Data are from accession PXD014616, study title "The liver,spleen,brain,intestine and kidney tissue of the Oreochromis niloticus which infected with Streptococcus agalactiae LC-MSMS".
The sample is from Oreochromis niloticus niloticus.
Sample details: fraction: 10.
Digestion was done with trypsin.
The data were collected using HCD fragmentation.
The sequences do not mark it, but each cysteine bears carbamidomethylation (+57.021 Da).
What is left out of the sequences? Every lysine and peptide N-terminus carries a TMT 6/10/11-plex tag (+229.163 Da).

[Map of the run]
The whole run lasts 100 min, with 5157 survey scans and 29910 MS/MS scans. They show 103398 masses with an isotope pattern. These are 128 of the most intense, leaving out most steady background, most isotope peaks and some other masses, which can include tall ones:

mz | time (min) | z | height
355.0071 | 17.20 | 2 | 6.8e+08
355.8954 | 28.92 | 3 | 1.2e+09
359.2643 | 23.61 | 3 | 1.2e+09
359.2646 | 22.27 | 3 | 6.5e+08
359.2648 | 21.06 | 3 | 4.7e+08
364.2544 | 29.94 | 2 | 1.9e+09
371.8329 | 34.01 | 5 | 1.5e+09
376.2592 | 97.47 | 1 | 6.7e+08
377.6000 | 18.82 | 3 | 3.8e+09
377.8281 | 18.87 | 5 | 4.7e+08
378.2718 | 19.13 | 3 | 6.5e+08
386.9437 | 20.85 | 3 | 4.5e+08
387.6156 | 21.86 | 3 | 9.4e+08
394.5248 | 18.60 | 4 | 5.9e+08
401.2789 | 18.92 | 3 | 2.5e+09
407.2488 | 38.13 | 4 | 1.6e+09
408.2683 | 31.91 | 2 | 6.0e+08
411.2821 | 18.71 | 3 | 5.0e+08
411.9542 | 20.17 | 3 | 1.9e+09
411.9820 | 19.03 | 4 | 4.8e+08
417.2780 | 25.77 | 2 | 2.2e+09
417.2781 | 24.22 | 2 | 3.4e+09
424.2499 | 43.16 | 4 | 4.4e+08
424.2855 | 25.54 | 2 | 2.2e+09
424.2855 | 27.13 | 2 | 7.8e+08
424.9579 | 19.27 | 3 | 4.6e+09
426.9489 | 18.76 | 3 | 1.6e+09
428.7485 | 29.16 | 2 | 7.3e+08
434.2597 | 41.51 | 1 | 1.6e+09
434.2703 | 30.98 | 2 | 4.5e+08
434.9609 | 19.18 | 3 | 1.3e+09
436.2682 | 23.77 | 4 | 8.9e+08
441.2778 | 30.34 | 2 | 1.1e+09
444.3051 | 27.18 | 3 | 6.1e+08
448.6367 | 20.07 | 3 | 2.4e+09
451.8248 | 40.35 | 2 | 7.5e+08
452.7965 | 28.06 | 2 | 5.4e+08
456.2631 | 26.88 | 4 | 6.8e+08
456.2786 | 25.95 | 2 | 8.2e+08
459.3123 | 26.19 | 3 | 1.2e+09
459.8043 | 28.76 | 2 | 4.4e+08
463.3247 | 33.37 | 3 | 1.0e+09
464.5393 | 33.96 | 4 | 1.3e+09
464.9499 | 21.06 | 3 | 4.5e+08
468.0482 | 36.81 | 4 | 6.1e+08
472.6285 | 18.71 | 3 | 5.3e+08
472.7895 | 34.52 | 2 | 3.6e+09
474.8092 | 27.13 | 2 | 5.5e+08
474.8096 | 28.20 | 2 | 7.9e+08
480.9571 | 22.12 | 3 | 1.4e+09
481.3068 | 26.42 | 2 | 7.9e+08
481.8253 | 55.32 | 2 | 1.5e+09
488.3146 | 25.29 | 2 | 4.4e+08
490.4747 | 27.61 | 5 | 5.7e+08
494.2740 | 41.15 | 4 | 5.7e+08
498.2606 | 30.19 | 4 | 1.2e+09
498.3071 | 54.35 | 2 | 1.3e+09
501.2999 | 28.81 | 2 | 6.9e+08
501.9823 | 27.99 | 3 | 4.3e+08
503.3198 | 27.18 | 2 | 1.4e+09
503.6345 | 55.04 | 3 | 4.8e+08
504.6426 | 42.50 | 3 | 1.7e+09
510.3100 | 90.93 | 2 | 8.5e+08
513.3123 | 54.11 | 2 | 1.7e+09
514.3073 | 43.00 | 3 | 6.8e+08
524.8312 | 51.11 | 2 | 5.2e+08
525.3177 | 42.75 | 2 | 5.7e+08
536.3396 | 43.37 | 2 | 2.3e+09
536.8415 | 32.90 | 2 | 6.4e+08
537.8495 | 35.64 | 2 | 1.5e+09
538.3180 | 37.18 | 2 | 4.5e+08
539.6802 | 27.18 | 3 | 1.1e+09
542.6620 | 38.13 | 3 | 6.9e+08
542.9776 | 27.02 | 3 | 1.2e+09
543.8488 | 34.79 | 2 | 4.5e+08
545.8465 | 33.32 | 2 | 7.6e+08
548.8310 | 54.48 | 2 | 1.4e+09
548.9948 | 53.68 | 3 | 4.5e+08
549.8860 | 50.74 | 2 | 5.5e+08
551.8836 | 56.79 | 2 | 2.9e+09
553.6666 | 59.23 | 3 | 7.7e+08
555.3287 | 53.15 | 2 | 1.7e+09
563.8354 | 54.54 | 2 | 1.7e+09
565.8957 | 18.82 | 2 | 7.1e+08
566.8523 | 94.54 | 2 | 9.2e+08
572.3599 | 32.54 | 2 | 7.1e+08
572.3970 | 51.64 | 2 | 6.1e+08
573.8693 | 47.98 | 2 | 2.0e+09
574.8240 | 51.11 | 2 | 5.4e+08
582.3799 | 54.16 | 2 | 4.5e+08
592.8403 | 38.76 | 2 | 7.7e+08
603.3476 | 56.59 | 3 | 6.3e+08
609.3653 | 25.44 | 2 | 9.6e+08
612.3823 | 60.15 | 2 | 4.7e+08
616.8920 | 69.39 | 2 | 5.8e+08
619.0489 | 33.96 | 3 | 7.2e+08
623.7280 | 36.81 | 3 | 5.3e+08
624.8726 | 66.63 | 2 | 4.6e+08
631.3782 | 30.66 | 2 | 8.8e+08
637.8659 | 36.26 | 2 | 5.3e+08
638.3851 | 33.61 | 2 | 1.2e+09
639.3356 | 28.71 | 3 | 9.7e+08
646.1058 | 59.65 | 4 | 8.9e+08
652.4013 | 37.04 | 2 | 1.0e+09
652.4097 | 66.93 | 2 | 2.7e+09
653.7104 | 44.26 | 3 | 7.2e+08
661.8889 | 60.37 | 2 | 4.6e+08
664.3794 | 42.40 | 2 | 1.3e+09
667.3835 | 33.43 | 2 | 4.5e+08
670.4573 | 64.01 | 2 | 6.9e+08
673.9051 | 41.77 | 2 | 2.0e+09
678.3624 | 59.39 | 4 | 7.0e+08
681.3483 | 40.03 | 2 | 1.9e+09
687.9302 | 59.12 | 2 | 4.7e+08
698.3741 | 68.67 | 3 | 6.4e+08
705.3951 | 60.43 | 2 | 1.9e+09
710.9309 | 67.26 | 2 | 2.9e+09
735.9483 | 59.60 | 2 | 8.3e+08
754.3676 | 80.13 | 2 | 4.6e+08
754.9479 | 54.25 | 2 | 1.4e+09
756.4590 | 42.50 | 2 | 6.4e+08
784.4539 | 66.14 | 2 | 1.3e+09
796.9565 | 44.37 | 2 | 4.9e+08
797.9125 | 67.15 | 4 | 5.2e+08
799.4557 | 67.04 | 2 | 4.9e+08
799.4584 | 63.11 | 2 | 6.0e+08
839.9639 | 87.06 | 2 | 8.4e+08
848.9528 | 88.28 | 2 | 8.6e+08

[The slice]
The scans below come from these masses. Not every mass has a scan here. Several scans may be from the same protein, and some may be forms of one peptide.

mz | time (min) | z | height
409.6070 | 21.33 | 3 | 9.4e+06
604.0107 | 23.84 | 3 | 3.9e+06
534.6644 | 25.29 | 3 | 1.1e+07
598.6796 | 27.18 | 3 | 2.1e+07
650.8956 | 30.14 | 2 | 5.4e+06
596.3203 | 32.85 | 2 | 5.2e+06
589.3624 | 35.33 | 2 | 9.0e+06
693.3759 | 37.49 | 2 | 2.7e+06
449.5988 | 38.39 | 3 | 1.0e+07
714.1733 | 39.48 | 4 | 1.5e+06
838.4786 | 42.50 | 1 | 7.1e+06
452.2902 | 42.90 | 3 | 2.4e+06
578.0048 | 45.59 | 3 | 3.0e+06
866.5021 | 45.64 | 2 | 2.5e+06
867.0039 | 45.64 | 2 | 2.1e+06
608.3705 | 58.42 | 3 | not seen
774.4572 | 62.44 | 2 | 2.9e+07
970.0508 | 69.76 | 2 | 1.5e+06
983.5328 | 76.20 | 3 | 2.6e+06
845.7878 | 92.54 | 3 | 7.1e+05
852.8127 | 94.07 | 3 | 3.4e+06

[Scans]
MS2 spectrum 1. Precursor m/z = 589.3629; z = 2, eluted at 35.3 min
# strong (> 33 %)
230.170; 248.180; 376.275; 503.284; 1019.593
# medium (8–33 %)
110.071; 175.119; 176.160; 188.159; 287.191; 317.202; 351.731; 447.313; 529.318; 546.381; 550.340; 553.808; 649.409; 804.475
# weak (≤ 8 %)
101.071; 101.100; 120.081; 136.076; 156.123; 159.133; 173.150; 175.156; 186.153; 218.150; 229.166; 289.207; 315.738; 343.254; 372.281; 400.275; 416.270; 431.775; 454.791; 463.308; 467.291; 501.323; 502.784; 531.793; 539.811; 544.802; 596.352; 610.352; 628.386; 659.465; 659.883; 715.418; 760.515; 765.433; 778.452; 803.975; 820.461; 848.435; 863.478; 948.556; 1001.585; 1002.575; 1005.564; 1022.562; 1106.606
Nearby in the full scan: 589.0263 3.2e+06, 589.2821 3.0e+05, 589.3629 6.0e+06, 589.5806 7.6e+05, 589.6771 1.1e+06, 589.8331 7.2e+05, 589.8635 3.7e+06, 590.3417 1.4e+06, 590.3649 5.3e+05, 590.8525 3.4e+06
ID: GLEVSSK (prob. 85%) / something else (prob. 15%)
Fragment ions: 230.17 (cleaved tag), 287.19 (b1), 372.28 (a2), 376.28 (y1), 400.28 (b2), 463.31 (y2), 501.32 (a3), 529.32 (b3), 550.34 (y3), 628.39 (b4), 649.41 (y4), 715.42 (b5), 778.45 (y5)

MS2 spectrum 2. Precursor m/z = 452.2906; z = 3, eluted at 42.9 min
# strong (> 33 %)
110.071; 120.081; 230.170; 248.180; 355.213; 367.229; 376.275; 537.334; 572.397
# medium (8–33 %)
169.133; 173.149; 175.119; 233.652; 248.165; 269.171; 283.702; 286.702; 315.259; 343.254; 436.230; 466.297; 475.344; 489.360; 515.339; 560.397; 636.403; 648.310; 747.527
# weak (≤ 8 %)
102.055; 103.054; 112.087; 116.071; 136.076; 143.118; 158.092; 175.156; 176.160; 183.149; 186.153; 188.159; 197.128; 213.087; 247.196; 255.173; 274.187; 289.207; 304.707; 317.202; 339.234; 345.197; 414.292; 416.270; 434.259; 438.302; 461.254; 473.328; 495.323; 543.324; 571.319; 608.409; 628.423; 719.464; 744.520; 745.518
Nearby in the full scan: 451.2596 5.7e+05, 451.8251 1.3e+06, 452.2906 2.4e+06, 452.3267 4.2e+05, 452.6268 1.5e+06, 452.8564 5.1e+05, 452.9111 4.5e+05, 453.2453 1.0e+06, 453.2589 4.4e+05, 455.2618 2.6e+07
ID: HVAVFPVK (prob. 99%)
Fragment ions: 110.07 (imm(H)), 120.08 (imm(F)), 169.13 (internal-PV-CO), 197.13 (internal-PV), 230.17 (cleaved tag), 233.65 (b2(2+)), 269.17 (b3(2+)), 286.70 (y3(2+)), 339.23 (a1), 367.23 (b1), 376.28 (y1), 438.30 (a2), 466.30 (b2), 475.34 (y2), 537.33 (b3), 572.40 (y3), 608.41 (a4), 636.40 (b4), 719.46 (y4)

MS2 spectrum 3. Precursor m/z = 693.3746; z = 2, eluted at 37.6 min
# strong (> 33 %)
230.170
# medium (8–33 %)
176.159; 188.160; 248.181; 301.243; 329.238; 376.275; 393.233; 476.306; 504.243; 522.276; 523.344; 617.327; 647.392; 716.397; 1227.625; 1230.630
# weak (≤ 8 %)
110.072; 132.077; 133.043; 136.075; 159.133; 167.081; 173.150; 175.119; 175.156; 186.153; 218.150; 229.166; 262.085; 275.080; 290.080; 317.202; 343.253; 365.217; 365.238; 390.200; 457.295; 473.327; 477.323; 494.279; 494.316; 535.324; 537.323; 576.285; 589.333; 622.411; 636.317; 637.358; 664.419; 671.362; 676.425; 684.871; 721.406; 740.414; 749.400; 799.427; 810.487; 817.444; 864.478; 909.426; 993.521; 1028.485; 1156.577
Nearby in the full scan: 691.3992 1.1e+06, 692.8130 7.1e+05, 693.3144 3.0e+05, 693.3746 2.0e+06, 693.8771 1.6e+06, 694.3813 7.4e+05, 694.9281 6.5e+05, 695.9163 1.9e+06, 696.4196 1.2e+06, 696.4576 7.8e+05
ID: YEGGICTK (prob. 99%)
Fragment ions: 133.04 (imm(C(cam))), 136.08 (imm(Y)), 230.17 (cleaved tag), 365.24 (a1), 376.28 (y1), 393.23 (b1), 477.32 (y2), 494.28 (a2), 522.28 (b2), 636.32 (b4), 637.36 (y3), 684.87 (precursor-NH3(2+)), 721.41 (a5), 749.40 (b5), 864.48 (y6), 909.43 (b6), 993.52 (y7)

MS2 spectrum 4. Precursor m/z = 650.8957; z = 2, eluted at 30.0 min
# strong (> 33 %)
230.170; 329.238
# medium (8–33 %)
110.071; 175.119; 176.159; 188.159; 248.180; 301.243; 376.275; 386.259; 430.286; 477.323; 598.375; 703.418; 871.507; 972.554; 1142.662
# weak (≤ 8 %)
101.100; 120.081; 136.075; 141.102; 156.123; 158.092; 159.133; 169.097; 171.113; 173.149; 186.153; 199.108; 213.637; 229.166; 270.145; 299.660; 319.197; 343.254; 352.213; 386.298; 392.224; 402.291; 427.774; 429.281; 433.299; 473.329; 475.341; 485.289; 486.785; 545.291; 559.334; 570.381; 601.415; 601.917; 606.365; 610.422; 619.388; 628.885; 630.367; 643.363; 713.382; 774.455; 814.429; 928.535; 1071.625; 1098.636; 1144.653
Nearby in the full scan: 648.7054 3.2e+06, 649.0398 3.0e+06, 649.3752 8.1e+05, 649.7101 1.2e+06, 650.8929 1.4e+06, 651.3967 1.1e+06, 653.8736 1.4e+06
ID: VTPAPETK (prob. 98%)
Fragment ions: 230.17 (cleaved tag), 270.15 (internal-TPA), 301.24 (a1), 329.24 (b1), 352.21 (y4(2+)), 376.28 (y1), 402.29 (a2), 430.29 (b2), 477.32 (y2), 486.79 (y7(2+)), 570.38 (a4), 598.38 (b4), 606.37 (y3), 703.42 (y4), 774.46 (y5), 871.51 (y6), 972.55 (y7)

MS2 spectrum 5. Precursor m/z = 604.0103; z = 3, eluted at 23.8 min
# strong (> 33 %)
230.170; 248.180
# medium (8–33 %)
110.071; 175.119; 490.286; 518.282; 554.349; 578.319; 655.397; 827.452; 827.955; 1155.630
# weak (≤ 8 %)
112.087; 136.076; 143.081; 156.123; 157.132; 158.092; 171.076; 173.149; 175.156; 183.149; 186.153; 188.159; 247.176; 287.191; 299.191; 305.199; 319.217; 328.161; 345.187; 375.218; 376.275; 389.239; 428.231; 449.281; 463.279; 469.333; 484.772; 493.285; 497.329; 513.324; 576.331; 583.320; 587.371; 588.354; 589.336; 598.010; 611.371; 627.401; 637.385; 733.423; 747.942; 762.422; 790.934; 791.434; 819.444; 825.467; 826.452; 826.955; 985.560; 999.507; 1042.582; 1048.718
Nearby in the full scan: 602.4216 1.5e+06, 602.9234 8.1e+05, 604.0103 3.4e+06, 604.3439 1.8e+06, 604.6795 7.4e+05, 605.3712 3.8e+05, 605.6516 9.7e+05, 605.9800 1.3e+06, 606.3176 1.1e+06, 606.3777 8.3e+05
ID: GPLGTP(ox)GP(ox)P(ox)GKP(ox)GR (prob. 75%) / something else (prob. 25%)
Fragment ions: 112.09 (imm(R-NH3)), 158.09 (y1-NH3), 175.12 (y1), 230.17 (cleaved tag), 287.19 (b1), 328.16 (y3-NH3), 345.19 (y3), 469.33 (a3), 484.77 (y7-NH3(2+)), 493.29 (y7(2+)), 497.33 (b3), 554.35 (b4), 578.32 (y9(2+)), 598.01 (precursor-H2O(3+)), 627.40 (a5), 637.39 (b5-H2O), 655.40 (b5), 733.42 (b11(2+)), 762.42 (y13(2+)), 825.47 (b7), 985.56 (y7), 1042.58 (y8), 1155.63 (y9)

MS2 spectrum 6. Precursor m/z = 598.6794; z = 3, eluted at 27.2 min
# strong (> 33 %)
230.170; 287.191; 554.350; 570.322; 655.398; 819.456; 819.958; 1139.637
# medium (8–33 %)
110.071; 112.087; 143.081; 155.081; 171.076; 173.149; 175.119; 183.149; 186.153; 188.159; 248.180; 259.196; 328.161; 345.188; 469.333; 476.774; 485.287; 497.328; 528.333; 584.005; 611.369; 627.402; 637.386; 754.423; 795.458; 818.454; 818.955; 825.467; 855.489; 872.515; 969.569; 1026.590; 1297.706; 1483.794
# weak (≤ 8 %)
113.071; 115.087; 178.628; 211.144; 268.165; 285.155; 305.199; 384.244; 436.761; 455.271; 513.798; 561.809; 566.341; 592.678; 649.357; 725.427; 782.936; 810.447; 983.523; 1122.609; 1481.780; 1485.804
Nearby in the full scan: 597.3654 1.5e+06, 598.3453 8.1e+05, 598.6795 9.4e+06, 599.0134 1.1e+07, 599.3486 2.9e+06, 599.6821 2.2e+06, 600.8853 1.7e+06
ID: GPLGTP(ox)GPP(ox)GKP(ox)GR (prob. 75%) / something else (prob. 25%)
Fragment ions: 112.09 (imm(R-NH3)), 143.08 (internal-P(ox)G-CO), 155.08 (internal-GP), 171.08 (internal-P(ox)G), 175.12 (y1), 183.15 (internal-PL-CO), 211.14 (internal-PL), 230.17 (cleaved tag), 259.20 (a1), 268.17 (internal-PLG), 287.19 (b1), 328.16 (y3-NH3), 345.19 (y3), 384.24 (b2), 436.76 (y6(2+)), 469.33 (a3), 476.77 (y7-NH3(2+)), 485.29 (y7(2+)), 497.33 (b3), 513.80 (y8(2+)), 528.33 (internal-P(ox)GK), 554.35 (b4), 561.81 (y9-NH3(2+)), 570.32 (y9(2+)), 592.68 (precursor-H2O(3+)), 627.40 (a5), 637.39 (b5-H2O), 649.36 (y11(2+)), 655.40 (b5), 725.43 (b11(2+)), 754.42 (y13(2+)), 795.46 (internal-P(ox)GPP(ox)GK), 825.47 (b7), 855.49 (y6-NH3), 872.52 (y6), 969.57 (y7), 1026.59 (y8), 1122.61 (y9-NH3), 1139.64 (y9), 1297.71 (y11)

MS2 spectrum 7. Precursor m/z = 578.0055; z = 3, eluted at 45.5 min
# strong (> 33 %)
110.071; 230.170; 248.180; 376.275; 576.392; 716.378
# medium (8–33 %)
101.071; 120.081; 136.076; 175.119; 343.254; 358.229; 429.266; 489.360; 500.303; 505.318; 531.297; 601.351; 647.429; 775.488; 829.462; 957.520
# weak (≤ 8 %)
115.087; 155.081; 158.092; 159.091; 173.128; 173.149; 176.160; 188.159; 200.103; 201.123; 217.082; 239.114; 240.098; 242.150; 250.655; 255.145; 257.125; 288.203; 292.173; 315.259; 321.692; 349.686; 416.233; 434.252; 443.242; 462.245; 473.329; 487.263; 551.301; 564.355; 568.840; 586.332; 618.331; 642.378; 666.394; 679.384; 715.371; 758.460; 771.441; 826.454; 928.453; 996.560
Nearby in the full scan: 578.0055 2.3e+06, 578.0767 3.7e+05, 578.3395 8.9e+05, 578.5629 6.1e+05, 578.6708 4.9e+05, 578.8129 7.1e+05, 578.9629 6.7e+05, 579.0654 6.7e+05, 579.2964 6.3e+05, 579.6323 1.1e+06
ID: QAATDLQQASLK (prob. 99%)
Fragment ions: 101.07 (imm(Q)), 230.17 (cleaved tag), 358.23 (b1), 376.28 (y1), 429.27 (b2), 489.36 (y2), 500.30 (b3), 576.39 (y3), 601.35 (b4), 647.43 (y4), 679.38 (y11-NH3(2+)), 716.38 (b5), 758.46 (y5-NH3), 775.49 (y5), 829.46 (b6), 957.52 (b7)

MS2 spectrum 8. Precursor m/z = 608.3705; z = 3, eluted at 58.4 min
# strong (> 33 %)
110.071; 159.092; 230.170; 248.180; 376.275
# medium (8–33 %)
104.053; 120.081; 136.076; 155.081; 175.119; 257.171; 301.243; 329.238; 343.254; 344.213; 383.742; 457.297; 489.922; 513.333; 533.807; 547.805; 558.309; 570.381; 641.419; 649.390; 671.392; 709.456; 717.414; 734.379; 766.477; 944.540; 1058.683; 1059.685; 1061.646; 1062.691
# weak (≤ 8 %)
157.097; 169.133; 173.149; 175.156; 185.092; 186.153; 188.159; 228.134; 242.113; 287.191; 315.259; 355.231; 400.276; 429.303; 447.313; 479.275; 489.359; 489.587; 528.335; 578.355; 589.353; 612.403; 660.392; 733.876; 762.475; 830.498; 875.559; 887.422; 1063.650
ID: VPYAGINIGPVHK (prob. 99%)
Fragment ions: 110.07 (imm(H)), 136.08 (imm(Y)), 230.17 (cleaved tag), 257.17 (y2(2+)), 301.24 (a1), 329.24 (b1), 355.23 (y4(2+)), 376.28 (y1), 383.74 (y5(2+)), 513.33 (y2), 589.35 (b3), 612.40 (y3), 660.39 (b4), 709.46 (y4), 717.41 (b5), 766.48 (y5), 830.50 (b6), 944.54 (b7)

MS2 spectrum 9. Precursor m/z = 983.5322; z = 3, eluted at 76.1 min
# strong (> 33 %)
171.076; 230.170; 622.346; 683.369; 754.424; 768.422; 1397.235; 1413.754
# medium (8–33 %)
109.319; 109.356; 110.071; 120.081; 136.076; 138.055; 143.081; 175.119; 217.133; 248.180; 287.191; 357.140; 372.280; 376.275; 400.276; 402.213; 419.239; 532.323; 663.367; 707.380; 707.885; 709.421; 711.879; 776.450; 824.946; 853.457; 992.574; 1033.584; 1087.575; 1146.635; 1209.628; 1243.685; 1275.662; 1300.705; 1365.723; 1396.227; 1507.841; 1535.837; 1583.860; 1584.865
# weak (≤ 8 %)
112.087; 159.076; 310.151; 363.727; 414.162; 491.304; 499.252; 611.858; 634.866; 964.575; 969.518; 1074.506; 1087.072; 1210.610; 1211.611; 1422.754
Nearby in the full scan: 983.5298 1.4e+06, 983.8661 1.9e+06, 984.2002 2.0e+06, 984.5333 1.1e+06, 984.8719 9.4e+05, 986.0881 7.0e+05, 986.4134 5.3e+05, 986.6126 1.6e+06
ID: GLP(ox)GRP(ox)GLP(ox)GADGLP(ox)GPP(ox)GTVLMLPFR (prob. 70%) / something else (prob. 30%)
Fragment ions: 112.09 (imm(R-NH3)), 120.08 (imm(F)), 143.08 (internal-P(ox)G-CO), 159.08 (internal-GT), 171.08 (internal-P(ox)G), 175.12 (y1), 230.17 (cleaved tag), 287.19 (b1), 357.14 (internal-P(ox)GAD), 363.73 (b5(2+)), 372.28 (a2), 400.28 (b2), 402.21 (y3-NH3), 414.16 (internal-P(ox)GADG), 419.24 (y3), 532.32 (y4), 622.35 (y11(2+)), 663.37 (y5), 683.37 (b12(2+)), 707.38 (y13(2+)), 707.89 (y13(2+) M+1), 709.42 (b5-NH3), 711.88 (b13(2+)), 768.42 (b14(2+)), 776.45 (y6), 824.95 (b15(2+)), 853.46 (b16(2+)), 992.57 (b8-NH3), 1033.58 (y9), 1087.07 (b21(2+)), 1087.58 (b21(2+) M+1), 1146.64 (y10), 1209.63 (y24-H2O(2+)), 1243.69 (y11), 1300.71 (y12), 1365.72 (b12), 1413.75 (y13), 1422.75 (b13), 1507.84 (a14), 1535.84 (b14), 1583.86 (y15), 1584.87 (y15 M+1)

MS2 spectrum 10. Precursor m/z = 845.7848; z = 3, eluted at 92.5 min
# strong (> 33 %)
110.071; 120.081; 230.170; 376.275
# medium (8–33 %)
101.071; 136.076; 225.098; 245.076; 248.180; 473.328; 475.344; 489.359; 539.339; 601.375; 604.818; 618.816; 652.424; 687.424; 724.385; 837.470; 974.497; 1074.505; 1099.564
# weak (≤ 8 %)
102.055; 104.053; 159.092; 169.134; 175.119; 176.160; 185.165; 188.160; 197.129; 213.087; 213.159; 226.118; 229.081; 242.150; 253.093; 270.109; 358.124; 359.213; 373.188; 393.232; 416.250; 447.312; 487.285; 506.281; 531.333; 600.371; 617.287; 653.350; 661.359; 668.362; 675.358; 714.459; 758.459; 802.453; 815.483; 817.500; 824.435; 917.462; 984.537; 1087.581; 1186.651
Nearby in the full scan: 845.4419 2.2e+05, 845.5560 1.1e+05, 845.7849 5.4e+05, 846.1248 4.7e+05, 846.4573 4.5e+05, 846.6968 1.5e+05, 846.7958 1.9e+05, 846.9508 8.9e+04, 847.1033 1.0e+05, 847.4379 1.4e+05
ID: EFFALFDHIVLGDDPDVK (prob. 99%)
Fragment ions: 102.06 (imm(E)), 110.07 (imm(H)), 120.08 (imm(F)), 185.17 (internal-IV-CO), 213.09 (internal-DP), 213.16 (internal-IV), 225.10 (internal-DH-CO), 230.17 (cleaved tag), 253.09 (internal-DH), 359.21 (b1), 376.28 (y1), 475.34 (y2), 506.28 (b2), 618.82 (b8(2+)), 653.35 (b3), 675.36 (b9(2+)), 687.42 (y4), 724.39 (b4), 802.45 (y5), 837.47 (b5), 974.50 (y7), 984.54 (b6), 1087.58 (y8), 1099.56 (b7), 1186.65 (y9)

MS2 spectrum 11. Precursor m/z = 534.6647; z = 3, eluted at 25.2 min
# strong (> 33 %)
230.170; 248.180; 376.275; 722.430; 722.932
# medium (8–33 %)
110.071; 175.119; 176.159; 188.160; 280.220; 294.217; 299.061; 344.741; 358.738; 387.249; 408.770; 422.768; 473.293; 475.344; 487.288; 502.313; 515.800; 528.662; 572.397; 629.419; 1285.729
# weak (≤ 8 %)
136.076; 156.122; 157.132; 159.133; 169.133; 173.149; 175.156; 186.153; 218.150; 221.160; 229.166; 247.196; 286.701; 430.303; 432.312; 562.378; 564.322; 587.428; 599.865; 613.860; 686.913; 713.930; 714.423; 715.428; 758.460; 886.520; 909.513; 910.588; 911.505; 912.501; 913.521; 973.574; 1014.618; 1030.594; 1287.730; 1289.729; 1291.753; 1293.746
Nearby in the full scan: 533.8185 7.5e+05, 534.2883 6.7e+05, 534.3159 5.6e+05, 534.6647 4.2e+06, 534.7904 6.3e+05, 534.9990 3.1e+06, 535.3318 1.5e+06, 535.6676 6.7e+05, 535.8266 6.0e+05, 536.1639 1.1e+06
ID: KEGAEGPVK (prob. 99%)
Fragment ions: 230.17 (cleaved tag), 286.70 (y3(2+)), 294.22 (b1(2+)), 358.74 (b2(2+)), 376.28 (y1), 387.25 (b3(2+)), 422.77 (b4(2+)), 475.34 (y2), 487.29 (b5(2+)), 515.80 (b6(2+)), 528.66 (precursor-H2O(3+)), 564.32 (b7(2+)), 572.40 (y3), 587.43 (b1), 613.86 (b8(2+)), 629.42 (y4), 758.46 (y5), 886.52 (y7), 973.57 (b5), 1030.59 (b6)

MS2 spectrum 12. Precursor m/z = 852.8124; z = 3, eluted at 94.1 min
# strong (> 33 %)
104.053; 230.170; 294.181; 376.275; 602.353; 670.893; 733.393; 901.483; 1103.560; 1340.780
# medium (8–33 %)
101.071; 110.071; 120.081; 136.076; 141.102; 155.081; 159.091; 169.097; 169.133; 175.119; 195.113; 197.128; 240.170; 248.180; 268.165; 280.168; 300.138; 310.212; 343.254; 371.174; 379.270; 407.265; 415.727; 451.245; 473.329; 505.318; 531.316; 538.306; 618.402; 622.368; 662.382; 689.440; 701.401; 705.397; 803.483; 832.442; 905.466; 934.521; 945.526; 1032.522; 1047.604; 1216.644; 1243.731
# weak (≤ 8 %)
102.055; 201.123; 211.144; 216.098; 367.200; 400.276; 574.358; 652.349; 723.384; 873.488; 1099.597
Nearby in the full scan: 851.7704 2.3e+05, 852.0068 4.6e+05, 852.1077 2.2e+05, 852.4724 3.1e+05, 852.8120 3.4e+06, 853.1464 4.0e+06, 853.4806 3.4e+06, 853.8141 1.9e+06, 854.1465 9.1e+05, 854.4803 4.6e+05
ID: IGMAMPAMAIPPVIMNALEK (prob. 99%)
Fragment ions: 102.06 (imm(E)), 104.05 (imm(M)), 141.10 (internal-PA-CO), 169.10 (internal-PA), 169.13 (internal-PV-CO), 195.11 (internal-PP), 197.13 (internal-PV), 211.14 (internal-IP), 230.17 (cleaved tag), 294.18 (internal-PPV), 300.14 (internal-AMP), 310.21 (internal-PVI), 343.25 (b1), 371.17 (internal-AMPA), 376.28 (y1), 400.28 (b2), 407.27 (internal-IPPV), 505.32 (y2), 531.32 (b3), 538.31 (internal-PPVIM), 574.36 (a4), 602.35 (b4), 618.40 (y3), 622.37 (y9(2+)), 652.35 (internal-PPVIMN), 662.38 (y10-NH3(2+)), 670.89 (y10(2+)), 689.44 (y4), 705.40 (a5), 733.39 (b5), 803.48 (y5), 873.49 (a7), 901.48 (b7), 934.52 (y6), 1032.52 (b8), 1047.60 (y7), 1103.56 (b9), 1216.64 (b10), 1243.73 (y9), 1340.78 (y10)

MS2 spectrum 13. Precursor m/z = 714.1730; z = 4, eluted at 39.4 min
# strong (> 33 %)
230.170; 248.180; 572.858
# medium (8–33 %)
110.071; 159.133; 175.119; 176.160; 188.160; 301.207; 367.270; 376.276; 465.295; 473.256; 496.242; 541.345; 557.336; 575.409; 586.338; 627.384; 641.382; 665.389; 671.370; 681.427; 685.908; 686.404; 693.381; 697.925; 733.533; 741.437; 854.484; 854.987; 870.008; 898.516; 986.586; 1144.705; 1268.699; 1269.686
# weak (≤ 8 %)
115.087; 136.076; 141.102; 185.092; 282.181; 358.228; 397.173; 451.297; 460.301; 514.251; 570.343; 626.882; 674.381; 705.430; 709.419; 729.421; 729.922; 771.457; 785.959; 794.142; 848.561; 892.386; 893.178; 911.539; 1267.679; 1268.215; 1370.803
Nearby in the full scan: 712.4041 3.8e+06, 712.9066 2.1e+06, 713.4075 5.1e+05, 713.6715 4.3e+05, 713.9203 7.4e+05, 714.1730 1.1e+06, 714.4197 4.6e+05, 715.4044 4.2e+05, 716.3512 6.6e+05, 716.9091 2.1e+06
ID: GADVKPSPALSPEPQADKK via the M+2 peak (prob. 99%)
Fragment ions: 230.17 (cleaved tag), 282.18 (internal-PAL), 358.23 (b2), 367.27 (y2(2+)), 376.28 (y1), 451.30 (y4-H2O(2+)), 460.30 (y4(2+)), 465.30 (b5(2+)), 473.26 (b3), 557.34 (b7(2+)), 572.86 (y6(2+)), 641.38 (b9(2+)), 685.91 (y8(2+)), 686.40 (y8(2+) M+1), 697.93 (b10(2+)), 709.42 (precursor-NH3(4+)), 729.42 (y9(2+)), 729.92 (y9(2+) M+1), 733.53 (y2), 741.44 (b11(2+)), 785.96 (y10(2+)), 848.56 (y3), 854.48 (b13(2+)), 854.99 (b13(2+) M+1), 870.01 (y12(2+)), 1144.71 (y6), 1370.80 (y8)

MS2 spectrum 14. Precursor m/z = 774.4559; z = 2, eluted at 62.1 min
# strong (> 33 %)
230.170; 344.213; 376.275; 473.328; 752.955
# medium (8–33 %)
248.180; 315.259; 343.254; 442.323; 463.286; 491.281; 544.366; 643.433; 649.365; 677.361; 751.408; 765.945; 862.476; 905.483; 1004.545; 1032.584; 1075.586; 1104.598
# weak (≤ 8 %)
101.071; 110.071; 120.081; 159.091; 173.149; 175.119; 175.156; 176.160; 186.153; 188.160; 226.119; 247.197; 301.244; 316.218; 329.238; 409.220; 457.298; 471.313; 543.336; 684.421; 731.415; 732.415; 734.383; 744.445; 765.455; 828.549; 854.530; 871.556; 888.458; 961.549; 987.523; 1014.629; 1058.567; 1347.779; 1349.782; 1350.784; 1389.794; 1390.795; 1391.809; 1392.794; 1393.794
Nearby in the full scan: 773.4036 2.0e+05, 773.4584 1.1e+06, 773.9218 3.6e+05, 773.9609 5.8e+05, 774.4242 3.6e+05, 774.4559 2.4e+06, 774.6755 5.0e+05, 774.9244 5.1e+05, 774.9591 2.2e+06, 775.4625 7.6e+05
ID: no reliable match

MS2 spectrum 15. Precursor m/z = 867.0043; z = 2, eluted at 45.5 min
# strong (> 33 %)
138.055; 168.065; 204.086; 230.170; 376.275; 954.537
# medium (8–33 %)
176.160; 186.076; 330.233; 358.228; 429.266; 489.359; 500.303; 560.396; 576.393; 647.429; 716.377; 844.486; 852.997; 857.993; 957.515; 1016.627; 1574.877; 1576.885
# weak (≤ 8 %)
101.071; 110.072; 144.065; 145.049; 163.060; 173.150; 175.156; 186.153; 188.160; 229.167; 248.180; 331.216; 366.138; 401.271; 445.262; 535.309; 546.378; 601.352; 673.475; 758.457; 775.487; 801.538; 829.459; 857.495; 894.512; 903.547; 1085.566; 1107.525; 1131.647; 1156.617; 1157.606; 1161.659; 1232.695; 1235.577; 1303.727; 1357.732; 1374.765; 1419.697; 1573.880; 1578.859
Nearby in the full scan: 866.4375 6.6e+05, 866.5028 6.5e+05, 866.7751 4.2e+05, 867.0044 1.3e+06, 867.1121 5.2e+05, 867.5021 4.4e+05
ID: QAATDLQQASLK via the M+1 peak (prob. 99%)
Fragment ions: 101.07 (imm(Q)), 230.17 (cleaved tag), 330.23 (a1), 358.23 (b1), 376.28 (y1), 401.27 (a2), 429.27 (b2), 489.36 (y2), 500.30 (b3), 576.39 (y3), 601.35 (b4), 647.43 (y4), 716.38 (b5), 758.46 (y5-NH3), 775.49 (y5), 829.46 (b6), 857.50 (precursor-H2O(2+)), 857.99 (precursor-NH3(2+)), 903.55 (y6), 957.52 (b7), 1016.63 (y7), 1085.57 (b8), 1131.65 (y8), 1156.62 (b9), 1232.70 (y9), 1303.73 (y10), 1357.73 (y11-NH3), 1374.77 (y11)

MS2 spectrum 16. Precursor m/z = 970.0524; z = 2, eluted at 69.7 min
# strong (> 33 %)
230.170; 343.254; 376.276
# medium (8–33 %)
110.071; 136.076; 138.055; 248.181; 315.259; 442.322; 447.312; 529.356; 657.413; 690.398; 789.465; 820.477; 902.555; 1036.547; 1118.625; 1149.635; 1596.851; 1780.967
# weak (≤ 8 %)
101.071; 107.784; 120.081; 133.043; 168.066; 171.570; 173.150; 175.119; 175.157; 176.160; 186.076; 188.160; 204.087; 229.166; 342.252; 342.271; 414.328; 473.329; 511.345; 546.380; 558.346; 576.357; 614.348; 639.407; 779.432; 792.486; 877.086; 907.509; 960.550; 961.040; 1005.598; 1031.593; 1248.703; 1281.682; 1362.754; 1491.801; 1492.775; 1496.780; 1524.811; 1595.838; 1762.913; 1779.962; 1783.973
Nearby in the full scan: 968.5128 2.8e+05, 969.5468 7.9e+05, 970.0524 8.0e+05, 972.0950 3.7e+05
ID: IVSQYSELVNEAK via the M+1 peak (prob. 99%)
Fragment ions: 101.07 (imm(Q)), 136.08 (imm(Y)), 230.17 (cleaved tag), 315.26 (a1), 343.25 (b1), 376.28 (y1), 414.33 (a2), 442.32 (b2), 447.31 (y2), 511.35 (b3-H2O), 529.36 (b3), 558.35 (y3-H2O), 576.36 (y3), 639.41 (b4-H2O), 657.41 (b4), 690.40 (y4), 789.47 (y5), 792.49 (a5), 820.48 (b5), 902.56 (y6), 907.51 (b6), 960.55 (precursor-H2O(2+)), 961.04 (precursor-NH3(2+)), 1031.59 (y7), 1036.55 (b7), 1118.63 (y8), 1149.64 (b8), 1248.70 (b9), 1281.68 (y9), 1362.75 (b10), 1491.80 (b11), 1496.78 (y11), 1595.84 (y12), 1596.85 (y12 M+1)

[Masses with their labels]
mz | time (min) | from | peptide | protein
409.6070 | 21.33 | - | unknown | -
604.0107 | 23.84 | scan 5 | GPLGTP(ox)GP(ox)P(ox)GKP(ox)GR (uncertain) | col5a1, if the peptide is right
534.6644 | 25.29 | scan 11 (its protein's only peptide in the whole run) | KEGAEGPVK | IMMT (rests on one peptide)
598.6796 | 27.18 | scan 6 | GPLGTP(ox)GPP(ox)GKP(ox)GR (uncertain) | col5a1, if the peptide is right
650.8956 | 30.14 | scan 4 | VTPAPETK | si:dkeyp-77h1.4
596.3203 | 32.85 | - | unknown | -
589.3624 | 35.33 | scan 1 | GLEVSSK | si:dkeyp-77h1.4
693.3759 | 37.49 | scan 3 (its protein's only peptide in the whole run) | YEGGICTK | Kazal-like domain-containing protein (A0A669CQF6) (rests on one peptide)
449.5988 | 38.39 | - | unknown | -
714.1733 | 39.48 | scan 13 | GADVKPSPALSPEPQADKK via the M+2 peak | si:dkeyp-77h1.4
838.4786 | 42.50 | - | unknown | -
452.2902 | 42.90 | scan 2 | HVAVFPVK | eif5b
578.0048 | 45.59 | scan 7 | QAATDLQQASLK | HSPA9
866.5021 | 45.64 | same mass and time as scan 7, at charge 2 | QAATDLQQASLK | HSPA9
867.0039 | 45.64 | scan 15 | QAATDLQQASLK via the M+1 peak | HSPA9
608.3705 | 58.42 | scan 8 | VPYAGINIGPVHK | eif5b
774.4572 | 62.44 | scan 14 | unknown | -
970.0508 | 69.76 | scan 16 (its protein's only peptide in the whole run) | IVSQYSELVNEAK via the M+1 peak | IMMT (rests on one peptide)
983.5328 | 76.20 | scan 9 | GLP(ox)GRP(ox)GLP(ox)GADGLP(ox)GPP(ox)GTVLMLPFR (uncertain) | col5a1, if the peptide is right
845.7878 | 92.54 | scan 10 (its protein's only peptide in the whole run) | EFFALFDHIVLGDDPDVK | PUDP (rests on one peptide)
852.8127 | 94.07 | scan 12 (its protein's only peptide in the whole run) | IGMAMPAMAIPPVIMNALEK | SFXN3 (rests on one peptide)

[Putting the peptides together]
- Scans 1, 4 and 13: 3 peptides of Si:dkeyp-77h1.4 (si:dkeyp-77h1.4, I3K5M9). These scans cover residues 388-394, 470-477 and 493-511 of its 599 residues.
- Scans 2 and 8: 2 peptides of Eukaryotic translation initiation factor 5B (eif5b, A0A669C388). These scans cover residues 750-762 and 833-840 of its 967 residues.
- Scans 11 and 16: 2 peptides of MICOS complex subunit MIC60 (IMMT, I3KLN2). These scans cover residues 120-128 and 362-374 of its 759 residues.